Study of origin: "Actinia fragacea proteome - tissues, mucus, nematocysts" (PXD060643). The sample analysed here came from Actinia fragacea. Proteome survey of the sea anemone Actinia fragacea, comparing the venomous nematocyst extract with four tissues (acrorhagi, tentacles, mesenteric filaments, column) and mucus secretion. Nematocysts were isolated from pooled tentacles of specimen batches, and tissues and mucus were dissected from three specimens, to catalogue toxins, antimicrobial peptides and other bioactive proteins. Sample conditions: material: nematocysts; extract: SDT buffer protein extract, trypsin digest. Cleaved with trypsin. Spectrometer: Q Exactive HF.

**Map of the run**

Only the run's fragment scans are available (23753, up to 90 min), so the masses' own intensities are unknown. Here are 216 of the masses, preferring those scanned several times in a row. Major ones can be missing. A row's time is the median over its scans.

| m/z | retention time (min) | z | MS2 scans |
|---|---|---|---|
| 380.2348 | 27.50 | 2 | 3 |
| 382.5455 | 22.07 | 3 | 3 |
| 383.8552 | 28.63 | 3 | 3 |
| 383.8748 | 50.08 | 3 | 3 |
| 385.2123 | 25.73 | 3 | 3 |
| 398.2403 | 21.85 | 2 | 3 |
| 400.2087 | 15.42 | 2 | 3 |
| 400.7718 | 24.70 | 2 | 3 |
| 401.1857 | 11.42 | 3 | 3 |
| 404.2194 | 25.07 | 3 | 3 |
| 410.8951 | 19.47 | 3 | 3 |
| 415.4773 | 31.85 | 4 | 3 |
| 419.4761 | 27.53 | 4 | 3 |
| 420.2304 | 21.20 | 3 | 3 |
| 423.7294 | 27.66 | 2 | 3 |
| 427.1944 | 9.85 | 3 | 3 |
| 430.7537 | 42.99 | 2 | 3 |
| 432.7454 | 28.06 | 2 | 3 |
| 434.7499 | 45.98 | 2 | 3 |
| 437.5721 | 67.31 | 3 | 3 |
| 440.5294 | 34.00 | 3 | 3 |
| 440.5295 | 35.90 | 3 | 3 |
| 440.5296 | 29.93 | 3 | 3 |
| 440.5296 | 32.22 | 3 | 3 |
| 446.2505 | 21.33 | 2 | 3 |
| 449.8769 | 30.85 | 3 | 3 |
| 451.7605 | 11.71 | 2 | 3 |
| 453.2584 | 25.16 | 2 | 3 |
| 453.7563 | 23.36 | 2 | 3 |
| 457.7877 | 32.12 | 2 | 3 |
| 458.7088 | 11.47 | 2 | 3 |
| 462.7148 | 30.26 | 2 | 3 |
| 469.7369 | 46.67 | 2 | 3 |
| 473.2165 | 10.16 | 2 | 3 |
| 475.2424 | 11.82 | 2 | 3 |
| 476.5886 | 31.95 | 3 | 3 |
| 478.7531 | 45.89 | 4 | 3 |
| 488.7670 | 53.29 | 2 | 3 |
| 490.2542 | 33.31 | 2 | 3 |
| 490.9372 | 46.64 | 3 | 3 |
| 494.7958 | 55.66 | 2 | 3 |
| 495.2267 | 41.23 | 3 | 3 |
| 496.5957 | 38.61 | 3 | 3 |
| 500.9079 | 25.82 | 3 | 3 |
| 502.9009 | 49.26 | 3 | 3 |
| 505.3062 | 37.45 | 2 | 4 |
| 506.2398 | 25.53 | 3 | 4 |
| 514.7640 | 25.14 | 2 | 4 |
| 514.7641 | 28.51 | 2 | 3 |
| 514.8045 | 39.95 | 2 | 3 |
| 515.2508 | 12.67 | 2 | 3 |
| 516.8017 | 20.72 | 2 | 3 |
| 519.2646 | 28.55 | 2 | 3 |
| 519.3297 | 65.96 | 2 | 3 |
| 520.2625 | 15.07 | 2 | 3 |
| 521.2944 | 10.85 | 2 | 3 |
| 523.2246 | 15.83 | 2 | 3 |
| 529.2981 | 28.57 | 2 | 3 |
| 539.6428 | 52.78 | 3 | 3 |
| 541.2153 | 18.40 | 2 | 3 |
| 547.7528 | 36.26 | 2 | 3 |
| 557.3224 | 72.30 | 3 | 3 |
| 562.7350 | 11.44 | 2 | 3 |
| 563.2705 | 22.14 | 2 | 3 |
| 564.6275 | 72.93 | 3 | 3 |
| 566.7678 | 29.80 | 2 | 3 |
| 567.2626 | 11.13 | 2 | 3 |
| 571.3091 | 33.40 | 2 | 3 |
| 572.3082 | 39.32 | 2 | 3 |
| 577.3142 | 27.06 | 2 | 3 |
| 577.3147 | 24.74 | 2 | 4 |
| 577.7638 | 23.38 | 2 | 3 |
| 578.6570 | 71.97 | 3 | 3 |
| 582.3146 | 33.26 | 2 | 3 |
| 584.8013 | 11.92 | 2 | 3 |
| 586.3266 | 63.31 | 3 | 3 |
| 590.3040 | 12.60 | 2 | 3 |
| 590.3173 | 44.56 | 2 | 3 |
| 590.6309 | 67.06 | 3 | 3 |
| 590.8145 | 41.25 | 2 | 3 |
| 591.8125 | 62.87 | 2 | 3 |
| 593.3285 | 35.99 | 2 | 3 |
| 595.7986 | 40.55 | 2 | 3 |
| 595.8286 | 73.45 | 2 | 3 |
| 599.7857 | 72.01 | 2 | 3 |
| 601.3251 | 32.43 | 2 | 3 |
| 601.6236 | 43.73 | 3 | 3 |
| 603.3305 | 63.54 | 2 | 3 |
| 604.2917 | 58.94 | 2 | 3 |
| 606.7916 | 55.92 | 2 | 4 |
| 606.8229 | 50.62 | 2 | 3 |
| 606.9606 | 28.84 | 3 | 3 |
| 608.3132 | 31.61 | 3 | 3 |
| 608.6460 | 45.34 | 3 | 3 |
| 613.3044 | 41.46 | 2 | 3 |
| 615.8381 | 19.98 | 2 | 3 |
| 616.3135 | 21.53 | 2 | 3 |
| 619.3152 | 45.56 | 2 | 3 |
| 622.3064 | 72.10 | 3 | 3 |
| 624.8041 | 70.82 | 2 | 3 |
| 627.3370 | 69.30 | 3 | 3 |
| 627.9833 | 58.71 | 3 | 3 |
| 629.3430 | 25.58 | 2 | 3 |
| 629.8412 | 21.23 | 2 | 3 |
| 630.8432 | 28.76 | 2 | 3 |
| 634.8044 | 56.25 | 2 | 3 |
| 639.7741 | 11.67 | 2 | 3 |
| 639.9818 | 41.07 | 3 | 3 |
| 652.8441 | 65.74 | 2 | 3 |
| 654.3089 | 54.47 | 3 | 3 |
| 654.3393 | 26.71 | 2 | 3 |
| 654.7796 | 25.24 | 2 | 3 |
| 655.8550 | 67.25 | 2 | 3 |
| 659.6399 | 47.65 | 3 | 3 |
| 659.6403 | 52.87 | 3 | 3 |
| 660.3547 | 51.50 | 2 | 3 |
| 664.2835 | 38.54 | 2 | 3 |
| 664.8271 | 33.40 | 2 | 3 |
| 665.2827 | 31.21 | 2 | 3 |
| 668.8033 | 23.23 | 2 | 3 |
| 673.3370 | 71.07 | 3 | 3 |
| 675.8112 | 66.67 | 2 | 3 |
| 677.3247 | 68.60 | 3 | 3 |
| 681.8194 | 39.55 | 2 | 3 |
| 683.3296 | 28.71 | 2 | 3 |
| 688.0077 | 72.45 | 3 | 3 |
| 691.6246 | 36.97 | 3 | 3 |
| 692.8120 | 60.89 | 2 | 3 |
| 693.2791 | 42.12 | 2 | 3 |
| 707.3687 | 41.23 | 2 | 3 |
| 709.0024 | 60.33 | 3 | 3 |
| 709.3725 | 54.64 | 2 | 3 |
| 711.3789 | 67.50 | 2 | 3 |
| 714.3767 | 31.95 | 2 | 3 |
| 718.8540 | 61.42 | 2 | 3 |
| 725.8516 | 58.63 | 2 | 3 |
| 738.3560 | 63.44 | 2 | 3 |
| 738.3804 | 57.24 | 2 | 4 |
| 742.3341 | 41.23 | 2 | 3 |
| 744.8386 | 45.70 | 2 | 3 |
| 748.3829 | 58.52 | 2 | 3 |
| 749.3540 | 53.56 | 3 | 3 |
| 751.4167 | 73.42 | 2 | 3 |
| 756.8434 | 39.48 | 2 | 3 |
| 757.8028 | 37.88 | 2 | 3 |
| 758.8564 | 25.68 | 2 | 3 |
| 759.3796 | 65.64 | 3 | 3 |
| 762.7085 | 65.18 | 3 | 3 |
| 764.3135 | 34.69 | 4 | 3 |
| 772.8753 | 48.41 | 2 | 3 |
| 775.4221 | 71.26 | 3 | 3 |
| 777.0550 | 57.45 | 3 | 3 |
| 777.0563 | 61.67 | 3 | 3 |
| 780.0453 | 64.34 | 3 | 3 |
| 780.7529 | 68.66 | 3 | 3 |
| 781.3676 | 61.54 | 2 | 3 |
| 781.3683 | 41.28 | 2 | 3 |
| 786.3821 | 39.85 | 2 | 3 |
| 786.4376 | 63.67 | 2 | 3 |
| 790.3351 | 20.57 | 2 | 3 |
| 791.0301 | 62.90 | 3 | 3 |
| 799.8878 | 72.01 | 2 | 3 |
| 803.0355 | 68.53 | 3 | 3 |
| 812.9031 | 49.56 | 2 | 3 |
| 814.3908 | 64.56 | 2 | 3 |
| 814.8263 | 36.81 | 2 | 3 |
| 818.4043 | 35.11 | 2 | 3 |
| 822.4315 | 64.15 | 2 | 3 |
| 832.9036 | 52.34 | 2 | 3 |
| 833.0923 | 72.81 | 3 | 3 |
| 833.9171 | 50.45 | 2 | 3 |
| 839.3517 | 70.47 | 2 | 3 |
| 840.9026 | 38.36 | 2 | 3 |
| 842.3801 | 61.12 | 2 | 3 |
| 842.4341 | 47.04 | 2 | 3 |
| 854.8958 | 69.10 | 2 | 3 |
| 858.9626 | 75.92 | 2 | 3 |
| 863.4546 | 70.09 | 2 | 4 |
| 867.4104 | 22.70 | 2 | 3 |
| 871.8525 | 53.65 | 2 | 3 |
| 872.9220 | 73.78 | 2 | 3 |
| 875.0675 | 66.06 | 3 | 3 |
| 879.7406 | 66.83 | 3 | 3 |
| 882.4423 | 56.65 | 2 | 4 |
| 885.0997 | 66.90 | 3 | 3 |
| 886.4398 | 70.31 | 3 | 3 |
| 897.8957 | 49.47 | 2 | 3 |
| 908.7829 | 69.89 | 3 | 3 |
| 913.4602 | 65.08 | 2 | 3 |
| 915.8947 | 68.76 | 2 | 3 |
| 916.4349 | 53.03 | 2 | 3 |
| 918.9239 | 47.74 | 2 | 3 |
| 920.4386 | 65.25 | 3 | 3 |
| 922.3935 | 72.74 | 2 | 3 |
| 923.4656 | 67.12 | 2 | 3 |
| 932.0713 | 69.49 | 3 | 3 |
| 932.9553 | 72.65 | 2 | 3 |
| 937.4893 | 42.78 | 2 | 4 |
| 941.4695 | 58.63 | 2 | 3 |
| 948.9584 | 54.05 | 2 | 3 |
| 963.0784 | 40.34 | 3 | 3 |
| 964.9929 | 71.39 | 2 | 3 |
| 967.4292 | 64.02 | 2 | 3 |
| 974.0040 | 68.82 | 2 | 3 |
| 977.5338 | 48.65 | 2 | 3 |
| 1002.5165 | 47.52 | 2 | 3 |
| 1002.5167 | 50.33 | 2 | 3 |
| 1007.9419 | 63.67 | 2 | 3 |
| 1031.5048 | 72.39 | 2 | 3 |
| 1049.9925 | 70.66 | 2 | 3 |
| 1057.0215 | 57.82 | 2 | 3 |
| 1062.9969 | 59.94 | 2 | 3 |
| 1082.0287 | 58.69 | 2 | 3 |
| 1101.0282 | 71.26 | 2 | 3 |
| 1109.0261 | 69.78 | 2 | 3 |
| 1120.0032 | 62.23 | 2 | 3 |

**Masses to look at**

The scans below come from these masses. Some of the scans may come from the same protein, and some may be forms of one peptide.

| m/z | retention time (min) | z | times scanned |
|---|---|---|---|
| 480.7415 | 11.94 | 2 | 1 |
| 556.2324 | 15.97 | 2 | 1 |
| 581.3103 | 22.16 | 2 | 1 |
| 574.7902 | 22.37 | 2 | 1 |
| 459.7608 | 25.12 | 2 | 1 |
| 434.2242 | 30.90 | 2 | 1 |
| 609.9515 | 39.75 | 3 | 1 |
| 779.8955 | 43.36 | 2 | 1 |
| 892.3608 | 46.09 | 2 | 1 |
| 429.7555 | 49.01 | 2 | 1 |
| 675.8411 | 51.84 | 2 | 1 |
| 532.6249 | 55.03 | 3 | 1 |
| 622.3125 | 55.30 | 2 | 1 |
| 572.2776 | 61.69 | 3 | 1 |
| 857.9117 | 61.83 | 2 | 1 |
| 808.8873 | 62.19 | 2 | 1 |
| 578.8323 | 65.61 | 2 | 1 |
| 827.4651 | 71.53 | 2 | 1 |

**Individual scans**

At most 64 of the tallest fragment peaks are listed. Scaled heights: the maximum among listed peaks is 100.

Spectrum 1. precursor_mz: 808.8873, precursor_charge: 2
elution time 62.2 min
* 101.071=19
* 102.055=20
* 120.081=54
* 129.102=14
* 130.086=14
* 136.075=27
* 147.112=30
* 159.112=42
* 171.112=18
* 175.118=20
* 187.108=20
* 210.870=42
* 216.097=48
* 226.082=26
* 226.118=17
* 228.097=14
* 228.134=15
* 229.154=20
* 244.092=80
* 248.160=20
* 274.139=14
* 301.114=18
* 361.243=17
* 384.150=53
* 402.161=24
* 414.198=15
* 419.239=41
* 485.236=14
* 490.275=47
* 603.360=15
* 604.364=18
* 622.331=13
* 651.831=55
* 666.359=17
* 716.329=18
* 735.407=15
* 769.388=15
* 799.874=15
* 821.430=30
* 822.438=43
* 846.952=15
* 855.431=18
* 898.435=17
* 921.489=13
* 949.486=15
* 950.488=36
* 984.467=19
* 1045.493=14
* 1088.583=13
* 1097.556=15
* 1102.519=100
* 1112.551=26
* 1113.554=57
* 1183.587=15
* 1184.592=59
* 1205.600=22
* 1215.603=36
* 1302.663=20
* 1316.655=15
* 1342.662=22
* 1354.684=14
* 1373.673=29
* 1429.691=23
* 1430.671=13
Peak labels: y1 +K = 147.112, y2 +T = 248.160, y3 +L = 361.243, y6 +MNY = 769.388, y7 +E = 898.435, y8 +F = 1045.493, y9 +G = 1102.519, y10 +I = 1215.603, y11 +T = 1316.655, y12 +G = 1373.673, b2 +NE = 244.092, b3 +G = 301.114, b4 +T = 402.161, y1-18 = 129.102, y1-17 = 130.086, b2-18 = 226.082, b4-18 = 384.150, a2 = 216.097, p-18^2 = 799.874, E immonium = 102.055, F immonium = 120.081, Y immonium = 136.075
Proposed sequence: NEGTIGFEMNYLTK
Reliability: 99%
From: Protein diaphanous homolog 2-like isoform X1 (LOC116294643, A0A6P8HZV1, Actinia tenebrosa)

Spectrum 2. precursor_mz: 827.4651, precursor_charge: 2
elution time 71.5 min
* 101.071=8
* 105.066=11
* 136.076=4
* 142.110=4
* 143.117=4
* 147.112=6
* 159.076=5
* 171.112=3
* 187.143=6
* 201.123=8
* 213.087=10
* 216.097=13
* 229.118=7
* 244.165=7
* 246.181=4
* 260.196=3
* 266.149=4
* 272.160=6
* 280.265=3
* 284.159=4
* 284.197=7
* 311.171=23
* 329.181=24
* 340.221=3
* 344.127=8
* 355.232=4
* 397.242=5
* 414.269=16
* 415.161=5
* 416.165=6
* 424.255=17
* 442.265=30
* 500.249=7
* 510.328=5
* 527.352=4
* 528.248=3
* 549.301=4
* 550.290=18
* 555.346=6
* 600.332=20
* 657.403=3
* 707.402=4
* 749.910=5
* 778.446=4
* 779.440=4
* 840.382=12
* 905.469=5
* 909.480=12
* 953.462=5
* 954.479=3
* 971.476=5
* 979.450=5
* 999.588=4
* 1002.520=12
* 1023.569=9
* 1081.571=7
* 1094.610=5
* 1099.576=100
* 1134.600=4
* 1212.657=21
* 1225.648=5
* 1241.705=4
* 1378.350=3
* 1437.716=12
Peak labels: y1 +K = 147.112, y2 +L = 260.196, y5 +PQD = 600.332, y8 +ASF = 905.469, y9 +P = 1002.520, y10 +P = 1099.576, y10^2 = 550.290, y11 +L = 1212.657, b2 +SA = 159.076, b3 +L = 272.160, b4 +G = 329.181, b5 +I = 442.265, b6 +L = 555.346, y10-18 = 1081.571, b4-18 = 311.171, b5-18 = 424.255, a3 = 244.165, a5 = 414.269, a6 = 527.352, int. LG-28 = 143.117, int. LG = 171.112, int. DL-28 = 201.123, int. DL = 229.118, int. PPA = 266.149, int. LGI = 284.197, int. ALGI = 355.232, int. PPASF = 500.249, Q immonium = 101.071
Proposed sequence: SALGILPPASFPQDLK
Reliability: 99%
From: (S)-3-amino-2-methylpropionate transaminase (LOC116302379, A0A6P8IL65, Actinia tenebrosa)

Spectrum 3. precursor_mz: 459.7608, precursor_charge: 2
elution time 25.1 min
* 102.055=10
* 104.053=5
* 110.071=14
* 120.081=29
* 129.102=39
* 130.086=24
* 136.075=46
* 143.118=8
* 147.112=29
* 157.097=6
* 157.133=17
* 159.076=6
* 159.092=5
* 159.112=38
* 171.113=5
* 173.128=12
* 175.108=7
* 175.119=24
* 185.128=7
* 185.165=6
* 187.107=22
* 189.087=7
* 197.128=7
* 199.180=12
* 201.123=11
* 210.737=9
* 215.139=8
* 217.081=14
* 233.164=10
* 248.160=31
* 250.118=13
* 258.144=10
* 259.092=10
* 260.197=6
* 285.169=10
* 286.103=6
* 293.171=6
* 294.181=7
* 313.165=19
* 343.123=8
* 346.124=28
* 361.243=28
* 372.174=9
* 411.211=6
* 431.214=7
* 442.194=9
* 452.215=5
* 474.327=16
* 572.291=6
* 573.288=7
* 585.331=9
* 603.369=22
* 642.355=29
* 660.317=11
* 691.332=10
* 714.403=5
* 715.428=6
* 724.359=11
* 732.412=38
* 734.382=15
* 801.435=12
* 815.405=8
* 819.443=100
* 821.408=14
Peak labels: y1 +K = 147.112, y2 +T = 248.160, y3 +L = 361.243, y4 +I = 474.327, y5 +E = 603.369, y6 +E = 732.412, y7 +S = 819.443, b2 +VS = 187.107, y1-18 = 129.102, y1-17 = 130.086, y6-18 = 714.403, y7-18 = 801.435, a2 = 159.112, int. SEE = 346.124, int. EEI = 372.174, E immonium = 102.055
Proposed sequence: VSEEILTK
Reliability: 99%
From: Protein diaphanous homolog 2-like isoform X1 (LOC116294643, A0A6P8HZV1, Actinia tenebrosa)

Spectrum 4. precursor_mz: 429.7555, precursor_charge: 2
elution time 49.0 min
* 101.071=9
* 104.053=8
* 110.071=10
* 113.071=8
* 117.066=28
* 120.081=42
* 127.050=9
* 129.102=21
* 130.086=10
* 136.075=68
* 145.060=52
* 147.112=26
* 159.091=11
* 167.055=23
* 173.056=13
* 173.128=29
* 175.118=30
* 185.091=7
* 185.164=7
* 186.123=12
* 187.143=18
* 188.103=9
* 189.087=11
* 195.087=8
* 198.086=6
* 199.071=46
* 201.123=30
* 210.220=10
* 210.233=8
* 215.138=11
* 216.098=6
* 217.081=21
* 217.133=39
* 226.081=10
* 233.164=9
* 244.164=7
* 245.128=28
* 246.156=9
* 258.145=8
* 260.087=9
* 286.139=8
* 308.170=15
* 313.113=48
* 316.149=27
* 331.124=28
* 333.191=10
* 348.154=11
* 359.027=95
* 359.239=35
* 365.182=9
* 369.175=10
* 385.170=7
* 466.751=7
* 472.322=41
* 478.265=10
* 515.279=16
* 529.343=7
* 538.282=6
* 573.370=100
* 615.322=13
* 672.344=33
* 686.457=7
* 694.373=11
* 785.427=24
Peak labels: y1 +R = 175.118, y2 +A = 246.156, y3 +L = 359.239, y4 +L = 472.322, y5 +T = 573.370, y6 +L = 686.457, b2 +DG = 173.056, b3 +L = 286.139, b4-18 = 369.175, a2 = 145.060, a3 = 258.145
Proposed sequence: DGLTLLAR
Reliability: 99%
From: Protein diaphanous homolog 2-like isoform X1 (LOC116294643, A0A6P8HZV1, Actinia tenebrosa)

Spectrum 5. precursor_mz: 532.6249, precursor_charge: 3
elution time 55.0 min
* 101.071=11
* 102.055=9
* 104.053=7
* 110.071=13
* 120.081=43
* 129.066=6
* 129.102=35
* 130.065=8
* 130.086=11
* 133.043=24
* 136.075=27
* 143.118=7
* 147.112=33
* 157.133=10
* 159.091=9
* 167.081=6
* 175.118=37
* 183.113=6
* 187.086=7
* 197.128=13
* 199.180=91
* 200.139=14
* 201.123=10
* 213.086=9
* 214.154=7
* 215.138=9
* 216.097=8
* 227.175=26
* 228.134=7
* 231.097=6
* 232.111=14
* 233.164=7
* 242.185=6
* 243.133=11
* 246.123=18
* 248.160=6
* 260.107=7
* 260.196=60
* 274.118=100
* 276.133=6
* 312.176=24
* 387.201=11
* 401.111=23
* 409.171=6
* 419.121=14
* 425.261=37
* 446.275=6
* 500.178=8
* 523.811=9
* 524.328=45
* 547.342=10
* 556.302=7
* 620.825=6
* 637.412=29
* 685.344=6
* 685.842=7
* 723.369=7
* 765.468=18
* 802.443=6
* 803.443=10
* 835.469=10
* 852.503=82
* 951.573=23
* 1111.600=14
Peak labels: y1 +R = 175.118, y2 +H = 312.176, y3 +L = 425.261, y4 +V = 524.328, y5 +I = 637.412, y6 +Q = 765.468, y7 +S = 852.503, y8 +V = 951.573, y9 +C(cam) = 1111.600, y9^2 = 556.302, y10^2 +E = 620.825, y11^2 +E = 685.344, b2 +LI = 227.175, y7-17 = 835.469, a2 = 199.180, int. IE-28 = 215.138, int. SQ = 216.097, int. C(cam)V-28 = 232.111, int. IE = 243.133, int. C(cam)V = 260.107, int. EEC(cam)-18 = 401.111, int. EEC(cam) = 419.121, Q immonium = 101.071, E immonium = 102.055, H immonium = 110.071, C(cam) immonium = 133.043, y11^2+i = 685.842
Proposed sequence: LIEEC(cam)VSQIVLHR
Reliability: 99%
From: Protein diaphanous homolog 2-like isoform X1 (LOC116294643, A0A6P8HZV1, Actinia tenebrosa)

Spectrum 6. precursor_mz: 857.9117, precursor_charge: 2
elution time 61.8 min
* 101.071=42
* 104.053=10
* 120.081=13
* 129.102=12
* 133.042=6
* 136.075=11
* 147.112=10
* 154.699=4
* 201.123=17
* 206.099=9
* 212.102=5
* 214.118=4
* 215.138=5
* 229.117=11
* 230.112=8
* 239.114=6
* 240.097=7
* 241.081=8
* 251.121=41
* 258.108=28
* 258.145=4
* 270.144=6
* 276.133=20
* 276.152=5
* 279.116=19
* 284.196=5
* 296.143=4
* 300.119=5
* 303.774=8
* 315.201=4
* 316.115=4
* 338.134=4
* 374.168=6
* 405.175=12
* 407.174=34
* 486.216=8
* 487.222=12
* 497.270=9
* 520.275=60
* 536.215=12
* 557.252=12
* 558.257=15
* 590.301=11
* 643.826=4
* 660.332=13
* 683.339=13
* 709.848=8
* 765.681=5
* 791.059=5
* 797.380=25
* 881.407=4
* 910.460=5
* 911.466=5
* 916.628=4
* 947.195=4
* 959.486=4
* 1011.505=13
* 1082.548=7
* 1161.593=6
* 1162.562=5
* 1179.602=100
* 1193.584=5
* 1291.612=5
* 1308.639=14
Peak labels: y1 +K = 147.112, y2 +E = 276.152, y4 +PF = 520.275, y5 +Y = 683.339, y6 +N = 797.380, y7 +I = 910.460, y8 +T = 1011.505, y9 +A = 1082.548, y10 +P = 1179.602, y10^2 = 590.301, y11 +E = 1308.639, b2 +MF = 279.116, b3 +Q = 407.174, b4 +E = 536.215, y1-18 = 129.102, y2-18 = 258.145, y10-18 = 1161.593, y10-17 = 1162.562, y11-17 = 1291.612, y12-18^2 = 709.848, a2 = 251.121, int. TI = 215.138, int. QE-28 = 230.112, int. QE-18 = 240.097, int. QE = 258.108, int. PAT = 270.144, int. FQ = 276.133, int. PFE = 374.168, int. FQE = 405.175, int. PATIN = 497.270, int. PATINY = 660.332, Q immonium = 101.071, M immonium = 104.053, F immonium = 120.081, Y immonium = 136.075, y7+i = 911.466
Proposed sequence: MFQEPATINYPFEK
Reliability: 99%
From: NADH-ubiquinone oxidoreductase subunit 8-like (LOC116290328, A0A6P8HC32, Actinia tenebrosa)

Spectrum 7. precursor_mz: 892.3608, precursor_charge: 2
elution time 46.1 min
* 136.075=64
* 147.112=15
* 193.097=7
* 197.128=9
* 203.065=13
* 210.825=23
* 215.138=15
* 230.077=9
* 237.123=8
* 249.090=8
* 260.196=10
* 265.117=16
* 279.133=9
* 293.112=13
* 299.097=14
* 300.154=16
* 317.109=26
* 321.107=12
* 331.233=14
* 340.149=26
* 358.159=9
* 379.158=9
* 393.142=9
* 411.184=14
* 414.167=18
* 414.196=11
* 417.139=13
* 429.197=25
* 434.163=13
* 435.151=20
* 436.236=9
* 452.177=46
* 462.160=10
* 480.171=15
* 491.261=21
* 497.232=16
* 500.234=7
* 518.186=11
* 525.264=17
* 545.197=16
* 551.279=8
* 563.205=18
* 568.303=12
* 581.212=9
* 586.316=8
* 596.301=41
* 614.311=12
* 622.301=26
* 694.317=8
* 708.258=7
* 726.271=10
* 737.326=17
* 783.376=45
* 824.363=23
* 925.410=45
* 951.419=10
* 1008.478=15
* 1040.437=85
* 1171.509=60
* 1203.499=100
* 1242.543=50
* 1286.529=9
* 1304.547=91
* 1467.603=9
Peak labels: y1 +K = 147.112, y2 +L = 260.196, y3 +A = 331.233, y4 +C(cam) = 491.261, y5 +M = 622.301, y6 +D = 737.326, y7 +S = 824.363, y8 +T = 925.410, y9 +D = 1040.437, y10 +Y = 1203.499, y11 +T = 1304.547, y12 +Y = 1467.603, b2 +SD = 203.065, b4 +GG = 317.109, b5 +Y = 480.171, y11-18 = 1286.529, b4-18 = 299.097, b5-18 = 462.160, b6-18 = 563.205, b7-18 = 726.271, a5 = 452.177, int. DGG = 230.077, int. YT-28 = 237.123, int. YT = 265.117, int. GGYT = 379.158, int. DGGY = 393.142, int. TSDM = 435.151, Y immonium = 136.075
Proposed sequence: SDGGYTYDTSDMC(cam)ALK
Reliability: 99%
From: arginine--tRNA ligase (LOC116289578, A0A6P8HB84, Actinia tenebrosa)
Probably mixed in: EIDALAGYEQEESTTK, 2+, precursor 892.42. Ions: b3 = 358.159, b4 = 429.197, y4 = 436.236, y8 = 951.419, y10 = 1171.509, y11 = 1242.543

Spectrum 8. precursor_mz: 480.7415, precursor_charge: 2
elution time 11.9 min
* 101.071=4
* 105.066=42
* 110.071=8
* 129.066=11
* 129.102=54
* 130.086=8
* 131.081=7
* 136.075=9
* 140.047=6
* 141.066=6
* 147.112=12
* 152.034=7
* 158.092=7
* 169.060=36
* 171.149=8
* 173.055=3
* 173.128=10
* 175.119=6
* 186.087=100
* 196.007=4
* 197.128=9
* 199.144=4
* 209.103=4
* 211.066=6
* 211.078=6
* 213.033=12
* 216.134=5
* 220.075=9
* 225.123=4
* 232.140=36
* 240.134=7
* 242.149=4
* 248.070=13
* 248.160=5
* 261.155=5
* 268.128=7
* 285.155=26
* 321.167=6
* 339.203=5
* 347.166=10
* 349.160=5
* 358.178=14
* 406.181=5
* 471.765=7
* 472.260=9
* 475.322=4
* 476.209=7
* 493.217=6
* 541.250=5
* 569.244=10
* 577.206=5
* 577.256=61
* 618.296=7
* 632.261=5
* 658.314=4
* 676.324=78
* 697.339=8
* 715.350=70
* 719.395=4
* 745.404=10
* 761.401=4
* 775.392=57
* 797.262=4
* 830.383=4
Peak labels: y1 +R = 175.119, y2 +G = 232.140, y3 +D = 347.166, y4 +E = 476.209, y5 +T = 577.256, y6 +V = 676.324, y7 +V = 775.392, b2 +GQ = 186.087, b3 +V = 285.155, y6-18 = 658.314, b2-17 = 169.060, b3-17 = 268.128, a2 = 158.092, int. VV-28 = 171.149, int. DG = 173.055, int. VV = 199.144, Q immonium = 101.071
Proposed sequence: GQVVTEDGR
Reliability: 99%
From: arginine--tRNA ligase (LOC116289578, A0A6P8HB84, Actinia tenebrosa)

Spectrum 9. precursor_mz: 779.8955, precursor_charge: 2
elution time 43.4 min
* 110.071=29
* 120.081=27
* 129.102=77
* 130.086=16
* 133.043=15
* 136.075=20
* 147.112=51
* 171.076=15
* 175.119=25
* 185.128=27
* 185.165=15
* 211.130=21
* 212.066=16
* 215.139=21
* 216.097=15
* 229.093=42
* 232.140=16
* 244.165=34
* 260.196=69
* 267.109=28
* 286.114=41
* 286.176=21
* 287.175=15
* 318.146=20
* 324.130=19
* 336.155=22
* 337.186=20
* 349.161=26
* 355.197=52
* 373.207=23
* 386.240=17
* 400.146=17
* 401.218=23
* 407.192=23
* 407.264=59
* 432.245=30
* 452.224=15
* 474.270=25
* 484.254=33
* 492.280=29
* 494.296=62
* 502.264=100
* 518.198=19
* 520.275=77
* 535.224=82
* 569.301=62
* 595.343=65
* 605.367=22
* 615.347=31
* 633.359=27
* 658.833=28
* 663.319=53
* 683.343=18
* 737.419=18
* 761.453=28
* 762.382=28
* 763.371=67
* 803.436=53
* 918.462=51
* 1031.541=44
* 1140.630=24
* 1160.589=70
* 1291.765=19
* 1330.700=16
Peak labels: y1 +R = 175.119, y8 = 803.436, y9 +D = 918.462, y10 +I = 1031.541, y11 +E = 1160.589, y13 +GI = 1330.700, b2 +NN = 229.093, b3 +G = 286.114, b2-17 = 212.066
Proposed sequence: NNGIEIDGSGVNTIR
Reliability: 99%
From: (S)-3-amino-2-methylpropionate transaminase (LOC116302379, A0A6P8IL65, Actinia tenebrosa)

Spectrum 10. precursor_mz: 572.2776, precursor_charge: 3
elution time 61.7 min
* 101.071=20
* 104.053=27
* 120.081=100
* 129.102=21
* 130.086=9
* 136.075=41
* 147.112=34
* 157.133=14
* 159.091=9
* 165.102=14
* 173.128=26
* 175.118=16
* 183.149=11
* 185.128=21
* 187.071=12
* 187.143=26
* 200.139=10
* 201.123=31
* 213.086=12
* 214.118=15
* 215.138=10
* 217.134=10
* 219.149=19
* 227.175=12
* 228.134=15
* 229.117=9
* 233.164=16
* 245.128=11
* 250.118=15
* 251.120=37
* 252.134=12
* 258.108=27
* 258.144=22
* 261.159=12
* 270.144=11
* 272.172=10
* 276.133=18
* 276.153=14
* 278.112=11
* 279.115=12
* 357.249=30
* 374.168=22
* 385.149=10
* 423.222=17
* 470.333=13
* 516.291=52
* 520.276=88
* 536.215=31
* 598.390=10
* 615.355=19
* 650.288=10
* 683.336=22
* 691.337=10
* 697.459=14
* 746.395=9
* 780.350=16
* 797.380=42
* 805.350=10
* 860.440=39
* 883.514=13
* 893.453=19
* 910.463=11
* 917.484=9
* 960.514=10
The same neutral mass as scan 6, at another charge and at about the same time. Shared peaks include that scan's b2, b4, y1, y2, y4, y5, y6 and y7.
Peak labels: y1 +K = 147.112, y2 +E = 276.153, y3 +F = 423.222, y4 +P = 520.276, y5 +Y = 683.336, y6 +N = 797.380, y7 +I = 910.463, b2 +MF = 279.115, b4 +QE = 536.215, b7 +PAT = 805.350, y1-18 = 129.102, y1-17 = 130.086, y2-18 = 258.144, y6-17 = 780.350, a2 = 251.120, int. TI-28 = 187.143, int. IN-28 = 200.139, int. TI = 215.138, int. PF-28 = 217.134, int. IN = 228.134, int. PF = 245.128, int. NY-28 = 250.118, int. PAT-18 = 252.134, int. QE = 258.108, int. PAT = 270.144, int. FQ = 276.133, int. NY = 278.112, int. PFE = 374.168, Q immonium = 101.071, M immonium = 104.053, F immonium = 120.081, Y immonium = 136.075
Proposed sequence: MFQEPATINYPFEK
Reliability: 99%
From: NADH-ubiquinone oxidoreductase subunit 8-like (LOC116290328, A0A6P8HC32, Actinia tenebrosa)

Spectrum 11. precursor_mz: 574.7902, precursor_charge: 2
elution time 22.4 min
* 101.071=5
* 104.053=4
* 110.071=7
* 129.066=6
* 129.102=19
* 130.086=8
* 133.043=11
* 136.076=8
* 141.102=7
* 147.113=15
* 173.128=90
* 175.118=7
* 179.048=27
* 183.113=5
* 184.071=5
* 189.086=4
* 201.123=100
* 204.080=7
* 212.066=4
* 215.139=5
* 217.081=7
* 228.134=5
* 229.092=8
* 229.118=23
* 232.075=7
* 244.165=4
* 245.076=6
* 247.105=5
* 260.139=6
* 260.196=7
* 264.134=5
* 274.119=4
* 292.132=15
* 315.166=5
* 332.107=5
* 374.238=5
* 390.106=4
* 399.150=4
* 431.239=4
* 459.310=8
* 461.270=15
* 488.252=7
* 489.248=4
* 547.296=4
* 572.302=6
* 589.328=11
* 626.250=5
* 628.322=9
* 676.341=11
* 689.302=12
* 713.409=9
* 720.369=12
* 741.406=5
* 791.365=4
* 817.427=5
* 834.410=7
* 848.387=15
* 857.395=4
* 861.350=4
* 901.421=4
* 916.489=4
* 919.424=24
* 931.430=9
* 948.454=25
Peak labels: y1 +K = 147.113, y2 +L = 260.196, y3 +N = 374.238, y4 +S = 461.270, y5 +Q = 589.328, y6 +M = 720.369, y7 +N = 834.410, y8 +N = 948.454, b2 +SI = 201.123, b3 +N = 315.166, y1-18 = 129.102, y1-17 = 130.086, y5-17 = 572.302, y8-17 = 931.430, b2-18 = 183.113, a2 = 173.128, int. IN = 228.134, int. NN = 229.092, Q immonium = 101.071, M immonium = 104.053
Proposed sequence: SINNMQSNLK
Reliability: 99%
From: Protein diaphanous homolog 2-like isoform X1 (LOC116294643, A0A6P8HZV1, Actinia tenebrosa)

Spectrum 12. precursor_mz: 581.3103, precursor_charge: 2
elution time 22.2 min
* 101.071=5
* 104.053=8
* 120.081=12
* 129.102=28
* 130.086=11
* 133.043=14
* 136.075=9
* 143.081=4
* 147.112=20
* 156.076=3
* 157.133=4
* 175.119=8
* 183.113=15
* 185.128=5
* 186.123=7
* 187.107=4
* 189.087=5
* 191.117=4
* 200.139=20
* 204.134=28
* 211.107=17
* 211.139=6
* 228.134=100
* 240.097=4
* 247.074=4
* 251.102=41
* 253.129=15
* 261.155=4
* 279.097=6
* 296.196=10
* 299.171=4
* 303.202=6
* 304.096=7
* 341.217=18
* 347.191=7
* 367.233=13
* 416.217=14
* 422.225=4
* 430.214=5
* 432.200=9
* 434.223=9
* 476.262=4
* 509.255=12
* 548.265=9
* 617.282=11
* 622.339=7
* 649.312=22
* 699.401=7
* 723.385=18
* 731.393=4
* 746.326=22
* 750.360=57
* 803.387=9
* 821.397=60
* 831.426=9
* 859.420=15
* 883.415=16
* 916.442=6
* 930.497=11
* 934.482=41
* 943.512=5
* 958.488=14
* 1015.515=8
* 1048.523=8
Peak labels: y1 +K = 147.112, y3 +AE = 347.191, y4 +S = 434.223, y5 +N = 548.265, y6 +T = 649.312, y7 +T = 750.360, y8 +A = 821.397, y9 +L = 934.482, y10 +N = 1048.523, b2 +LN = 228.134, b3 +L = 341.217, y1-18 = 129.102, y1-17 = 130.086, y4-18 = 416.217, y8-18 = 803.387, b2-17 = 211.107, a2 = 200.139, int. LA-28 = 157.133, int. LA = 185.128, int. NLA = 299.171
Proposed sequence: LNLATTNSAEK
Reliability: 99%
From: Protein diaphanous homolog 2-like isoform X1 (LOC116294643, A0A6P8HZV1, Actinia tenebrosa)

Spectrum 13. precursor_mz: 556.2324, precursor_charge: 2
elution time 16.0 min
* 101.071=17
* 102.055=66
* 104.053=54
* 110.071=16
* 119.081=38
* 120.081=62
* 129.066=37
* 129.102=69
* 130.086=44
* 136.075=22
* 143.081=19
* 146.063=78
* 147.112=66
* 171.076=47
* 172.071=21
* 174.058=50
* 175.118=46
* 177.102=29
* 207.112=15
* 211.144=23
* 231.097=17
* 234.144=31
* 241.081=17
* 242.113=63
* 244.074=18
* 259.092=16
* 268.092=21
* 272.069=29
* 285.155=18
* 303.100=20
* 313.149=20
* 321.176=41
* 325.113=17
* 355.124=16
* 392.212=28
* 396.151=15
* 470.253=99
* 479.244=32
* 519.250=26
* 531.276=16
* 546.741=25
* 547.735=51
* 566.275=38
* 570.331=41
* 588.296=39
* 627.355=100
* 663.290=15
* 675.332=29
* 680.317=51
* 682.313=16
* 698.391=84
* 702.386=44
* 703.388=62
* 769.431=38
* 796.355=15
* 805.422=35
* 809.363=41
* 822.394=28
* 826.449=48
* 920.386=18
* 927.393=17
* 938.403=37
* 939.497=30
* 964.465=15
Peak labels: y1 +K = 147.112, y2 +S = 234.144, y3 +S = 321.176, y4 +A = 392.212, y5 +S = 479.244, y6 +S = 566.275, y7 +N = 680.317, y8 +E = 809.363, y9 +E = 938.403, b1 +(ac)-M = 174.058, b2 +E = 303.100, y1-18 = 129.102, y1-17 = 130.086, y7-17 = 663.290, y9-18 = 920.386, a1 = 146.063, E immonium = 102.055, M immonium = 104.053
Proposed sequence: (ac)-MEENSSASSK
Reliability: 99%
From: RNA-binding protein Musashi homolog 2-like (LOC116307714, A0A6P8JAN2, Actinia tenebrosa)
Probably mixed in: QC(cam)FSGPSAEK, 2+, precursor 555.75. Ions: y5 = 531.276, y6 = 588.296, y7 = 675.332, y8 = 822.394

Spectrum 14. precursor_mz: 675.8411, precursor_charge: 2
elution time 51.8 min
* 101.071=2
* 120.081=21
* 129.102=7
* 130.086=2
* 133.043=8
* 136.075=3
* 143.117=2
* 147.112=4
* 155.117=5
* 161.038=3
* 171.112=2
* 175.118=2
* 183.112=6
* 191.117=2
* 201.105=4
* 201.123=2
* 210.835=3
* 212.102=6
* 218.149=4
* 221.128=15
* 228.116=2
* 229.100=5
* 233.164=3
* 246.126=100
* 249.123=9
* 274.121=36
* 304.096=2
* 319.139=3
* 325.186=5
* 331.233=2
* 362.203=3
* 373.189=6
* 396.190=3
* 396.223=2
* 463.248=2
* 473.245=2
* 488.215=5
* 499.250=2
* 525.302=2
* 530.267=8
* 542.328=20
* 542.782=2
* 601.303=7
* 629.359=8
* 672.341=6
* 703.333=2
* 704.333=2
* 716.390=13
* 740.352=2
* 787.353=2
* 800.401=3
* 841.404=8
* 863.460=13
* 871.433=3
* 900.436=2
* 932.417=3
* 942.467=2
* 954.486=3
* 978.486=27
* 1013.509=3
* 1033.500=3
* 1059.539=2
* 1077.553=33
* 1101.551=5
Peak labels: y1 +K = 147.112, y2 +A = 218.149, y3 +I = 331.233, y5 +PN = 542.328, y6 +S = 629.359, y7 +S = 716.390, y8 +F = 863.460, y9 +D = 978.486, y10 +V = 1077.553, b2 +C(cam)I = 274.121, b3 +V = 373.189, b4 +D = 488.215, y1-18 = 129.102, y1-17 = 130.086, y2-17 = 201.123, y5-17 = 525.302, y10-18 = 1059.539, a1 = 133.043, a2 = 246.126, int. PN = 212.102, int. PNI = 325.186, int. PNIA = 396.223, F immonium = 120.081
Proposed sequence: C(cam)IVDFSSPNIAK
Reliability: 99%
From: arginine--tRNA ligase (LOC116289578, A0A6P8HB84, Actinia tenebrosa)

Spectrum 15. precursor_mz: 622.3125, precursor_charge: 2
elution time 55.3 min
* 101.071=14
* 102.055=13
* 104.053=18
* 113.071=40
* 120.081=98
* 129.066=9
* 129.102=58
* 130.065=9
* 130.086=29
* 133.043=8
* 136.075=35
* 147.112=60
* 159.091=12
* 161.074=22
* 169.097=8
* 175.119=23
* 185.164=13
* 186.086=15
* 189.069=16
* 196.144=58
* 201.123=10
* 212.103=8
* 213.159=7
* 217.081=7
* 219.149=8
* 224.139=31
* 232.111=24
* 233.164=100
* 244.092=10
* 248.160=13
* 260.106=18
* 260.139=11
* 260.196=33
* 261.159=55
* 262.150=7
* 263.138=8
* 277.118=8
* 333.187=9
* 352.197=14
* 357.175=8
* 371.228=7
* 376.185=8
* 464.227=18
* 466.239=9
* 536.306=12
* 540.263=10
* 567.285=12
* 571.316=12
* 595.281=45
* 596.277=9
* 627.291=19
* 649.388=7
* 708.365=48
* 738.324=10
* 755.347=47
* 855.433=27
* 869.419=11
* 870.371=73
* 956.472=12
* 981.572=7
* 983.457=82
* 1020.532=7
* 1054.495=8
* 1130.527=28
Peak labels: y1 +R = 175.119, y2 +S = 262.150, y3 +A = 333.187, y4 +M = 464.227, y5 +Y = 627.291, y6 +Q = 755.347, y7 +D = 870.371, y8 +I = 983.457, y9 +F = 1130.527, b2 +IF = 261.159, y6-17 = 738.324, a2 = 233.164, int. DQ = 244.092, int. IDQ = 357.175, int. FID = 376.185, Q immonium = 101.071, M immonium = 104.053, F immonium = 120.081, Y immonium = 136.075
Proposed sequence: IFIDQYMASR
Reliability: 99%
From: Protein diaphanous homolog 2-like isoform X1 (LOC116294643, A0A6P8HZV1, Actinia tenebrosa)

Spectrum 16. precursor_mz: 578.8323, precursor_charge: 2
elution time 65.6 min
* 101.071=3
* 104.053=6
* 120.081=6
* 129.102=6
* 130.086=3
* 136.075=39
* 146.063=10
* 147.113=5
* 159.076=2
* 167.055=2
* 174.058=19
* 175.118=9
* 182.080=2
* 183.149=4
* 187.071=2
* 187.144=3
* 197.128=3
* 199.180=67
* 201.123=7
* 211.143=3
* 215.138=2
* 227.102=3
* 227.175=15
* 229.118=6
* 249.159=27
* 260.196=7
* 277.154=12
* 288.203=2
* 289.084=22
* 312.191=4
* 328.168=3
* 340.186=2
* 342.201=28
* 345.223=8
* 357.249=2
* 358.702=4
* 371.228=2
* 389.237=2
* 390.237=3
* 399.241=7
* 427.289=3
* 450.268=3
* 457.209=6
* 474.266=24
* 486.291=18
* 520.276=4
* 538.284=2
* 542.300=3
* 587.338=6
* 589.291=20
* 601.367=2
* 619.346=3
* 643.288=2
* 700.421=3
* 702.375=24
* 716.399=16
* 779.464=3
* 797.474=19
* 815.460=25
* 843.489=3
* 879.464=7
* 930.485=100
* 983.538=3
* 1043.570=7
Peak labels: y1 +R = 175.118, y2 +I = 288.203, y3 +G = 345.223, y4 +E = 474.266, y5 +D = 589.291, y6 +L = 702.375, y7 +L = 815.460, y8 +D = 930.485, y9 +I = 1043.570, b2 +LI = 227.175, b3 +D = 342.201, a2 = 199.180, int. EG-28 = 159.076, int. EG = 187.071, int. ID-28 = 201.123, int. ID = 229.118
Proposed sequence: LIDLLDEGIR
Reliability: 99%
From: arginine--tRNA ligase (LOC116289578, A0A6P8HB84, Actinia tenebrosa)

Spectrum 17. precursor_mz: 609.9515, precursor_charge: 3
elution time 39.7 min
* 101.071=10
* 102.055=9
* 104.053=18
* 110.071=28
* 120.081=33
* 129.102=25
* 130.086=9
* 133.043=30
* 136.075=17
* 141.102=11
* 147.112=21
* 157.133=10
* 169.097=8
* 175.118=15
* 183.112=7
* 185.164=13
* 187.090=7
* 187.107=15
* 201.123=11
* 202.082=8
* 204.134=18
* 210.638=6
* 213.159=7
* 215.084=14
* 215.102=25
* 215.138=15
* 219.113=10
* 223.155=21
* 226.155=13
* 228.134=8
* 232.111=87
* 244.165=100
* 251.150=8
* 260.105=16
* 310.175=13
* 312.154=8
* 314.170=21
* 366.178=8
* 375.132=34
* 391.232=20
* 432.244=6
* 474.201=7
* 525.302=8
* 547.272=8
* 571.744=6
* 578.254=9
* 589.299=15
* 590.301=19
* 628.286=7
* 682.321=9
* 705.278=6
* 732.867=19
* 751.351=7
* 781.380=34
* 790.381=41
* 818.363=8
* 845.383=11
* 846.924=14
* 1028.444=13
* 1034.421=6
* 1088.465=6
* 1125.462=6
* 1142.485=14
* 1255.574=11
Peak labels: y1 +K = 147.112, y2 +G = 204.134, y4 +LD = 432.244, y5 +D = 547.272, y7 +PH = 781.380, y9 +SC(cam) = 1028.444, y10 +N = 1142.485, y10^2 = 571.744, y11 +L = 1255.574, y11^2 = 628.286, b2 +C(cam)V = 260.105, b3 +D = 375.132, b4 +V = 474.201, y1-18 = 129.102, y1-17 = 130.086, y2-17 = 187.107, y10-17 = 1125.462, a1 = 133.043, a2 = 232.111, int. VDV = 314.170, int. HDL = 366.178, int. PHDLD = 578.254, H immonium = 110.071
Proposed sequence: C(cam)VDVVLNSC(cam)PHDLDGK
Reliability: 99%
From: RNA-binding protein Musashi homolog 2-like (LOC116307714, A0A6P8JAN2, Actinia tenebrosa)

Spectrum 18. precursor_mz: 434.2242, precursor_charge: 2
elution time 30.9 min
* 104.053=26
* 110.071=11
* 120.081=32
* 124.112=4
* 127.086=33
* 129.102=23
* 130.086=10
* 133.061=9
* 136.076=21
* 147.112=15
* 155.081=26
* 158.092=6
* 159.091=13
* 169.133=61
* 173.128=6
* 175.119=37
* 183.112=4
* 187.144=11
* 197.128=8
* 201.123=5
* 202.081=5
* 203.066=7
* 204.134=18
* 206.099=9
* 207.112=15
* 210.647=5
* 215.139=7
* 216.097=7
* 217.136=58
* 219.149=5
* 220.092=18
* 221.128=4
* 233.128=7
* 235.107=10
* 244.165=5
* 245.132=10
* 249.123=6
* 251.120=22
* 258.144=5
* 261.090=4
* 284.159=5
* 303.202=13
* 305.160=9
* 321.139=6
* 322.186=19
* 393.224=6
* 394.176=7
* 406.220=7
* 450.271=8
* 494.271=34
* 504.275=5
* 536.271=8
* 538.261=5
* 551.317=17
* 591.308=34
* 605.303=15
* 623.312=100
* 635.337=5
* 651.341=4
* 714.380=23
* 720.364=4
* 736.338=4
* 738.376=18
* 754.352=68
Peak labels: y1 +R = 175.119, y2 +F = 322.186, y3 +A = 393.224, y4 +T = 494.271, y5 +E = 623.312, y6 +M = 754.352, b2 +IM = 245.132, y1-17 = 158.092, y2-17 = 305.160, y5-18 = 605.303, y6-18 = 736.338, a2 = 217.136, int. ME = 261.090, M immonium = 104.053, F immonium = 120.081
Proposed sequence: IMETAFR
Reliability: 99%
From: arginine--tRNA ligase (LOC116289578, A0A6P8HB84, Actinia tenebrosa)

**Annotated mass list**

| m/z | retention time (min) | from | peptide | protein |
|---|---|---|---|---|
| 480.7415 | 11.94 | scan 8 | GQVVTEDGR | arginine--tRNA ligase (A0A6P8HB84) |
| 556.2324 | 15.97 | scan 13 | (ac)-MEENSSASSK | RNA-binding protein Musashi homolog 2-like (A0A6P8JAN2) |
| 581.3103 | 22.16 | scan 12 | LNLATTNSAEK | Protein diaphanous homolog 2-like isoform X1 (A0A6P8HZV1) |
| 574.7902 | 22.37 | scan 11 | SINNMQSNLK | Protein diaphanous homolog 2-like isoform X1 (A0A6P8HZV1) |
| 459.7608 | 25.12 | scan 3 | VSEEILTK | Protein diaphanous homolog 2-like isoform X1 (A0A6P8HZV1) |
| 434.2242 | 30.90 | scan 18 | IMETAFR | arginine--tRNA ligase (A0A6P8HB84) |
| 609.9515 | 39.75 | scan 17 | C(cam)VDVVLNSC(cam)PHDLDGK | RNA-binding protein Musashi homolog 2-like (A0A6P8JAN2) |
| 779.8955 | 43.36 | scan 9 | NNGIEIDGSGVNTIR | (S)-3-amino-2-methylpropionate transaminase (A0A6P8IL65) |
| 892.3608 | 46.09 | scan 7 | SDGGYTYDTSDMC(cam)ALK | arginine--tRNA ligase (A0A6P8HB84) |
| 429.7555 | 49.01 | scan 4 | DGLTLLAR | Protein diaphanous homolog 2-like isoform X1 (A0A6P8HZV1) |
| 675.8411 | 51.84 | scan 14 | C(cam)IVDFSSPNIAK | arginine--tRNA ligase (A0A6P8HB84) |
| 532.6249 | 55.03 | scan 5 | LIEEC(cam)VSQIVLHR | Protein diaphanous homolog 2-like isoform X1 (A0A6P8HZV1) |
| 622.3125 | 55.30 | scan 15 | IFIDQYMASR | Protein diaphanous homolog 2-like isoform X1 (A0A6P8HZV1) |
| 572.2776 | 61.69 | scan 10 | MFQEPATINYPFEK | NADH-ubiquinone oxidoreductase subunit 8-like (A0A6P8HC32) |
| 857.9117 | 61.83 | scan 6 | MFQEPATINYPFEK | NADH-ubiquinone oxidoreductase subunit 8-like (A0A6P8HC32) |
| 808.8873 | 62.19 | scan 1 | NEGTIGFEMNYLTK | Protein diaphanous homolog 2-like isoform X1 (A0A6P8HZV1) |
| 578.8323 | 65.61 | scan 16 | LIDLLDEGIR | arginine--tRNA ligase (A0A6P8HB84) |
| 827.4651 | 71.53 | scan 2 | SALGILPPASFPQDLK | (S)-3-amino-2-methylpropionate transaminase (A0A6P8IL65) |

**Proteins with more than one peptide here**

- Scans 1, 3, 4, 5, 11, 12 and 15: 7 peptides of Protein diaphanous homolog 2-like isoform X1 (LOC116294643, A0A6P8HZV1, Actinia tenebrosa). These scans cover residues 221-228, 409-421, 478-488, 836-849, 893-910 and 983-992 of its 1141 residues.
- Scans 2 and 9: 2 peptides of (S)-3-amino-2-methylpropionate transaminase (LOC116302379, A0A6P8IL65, Actinia tenebrosa). These scans cover residues 137-152 and 467-481 of its 504 residues.
- Scans 7, 8, 14, 16 and 18: 5 peptides of arginine--tRNA ligase (LOC116289578, A0A6P8HB84, Actinia tenebrosa). These scans cover residues 257-268, 416-424, 441-456, 525-534 and 707-713 of its 723 residues.
- Scans 13 and 17: 2 peptides of RNA-binding protein Musashi homolog 2-like (LOC116307714, A0A6P8JAN2, Actinia tenebrosa). These scans cover residues 1-10 and 71-86 of its 393 residues.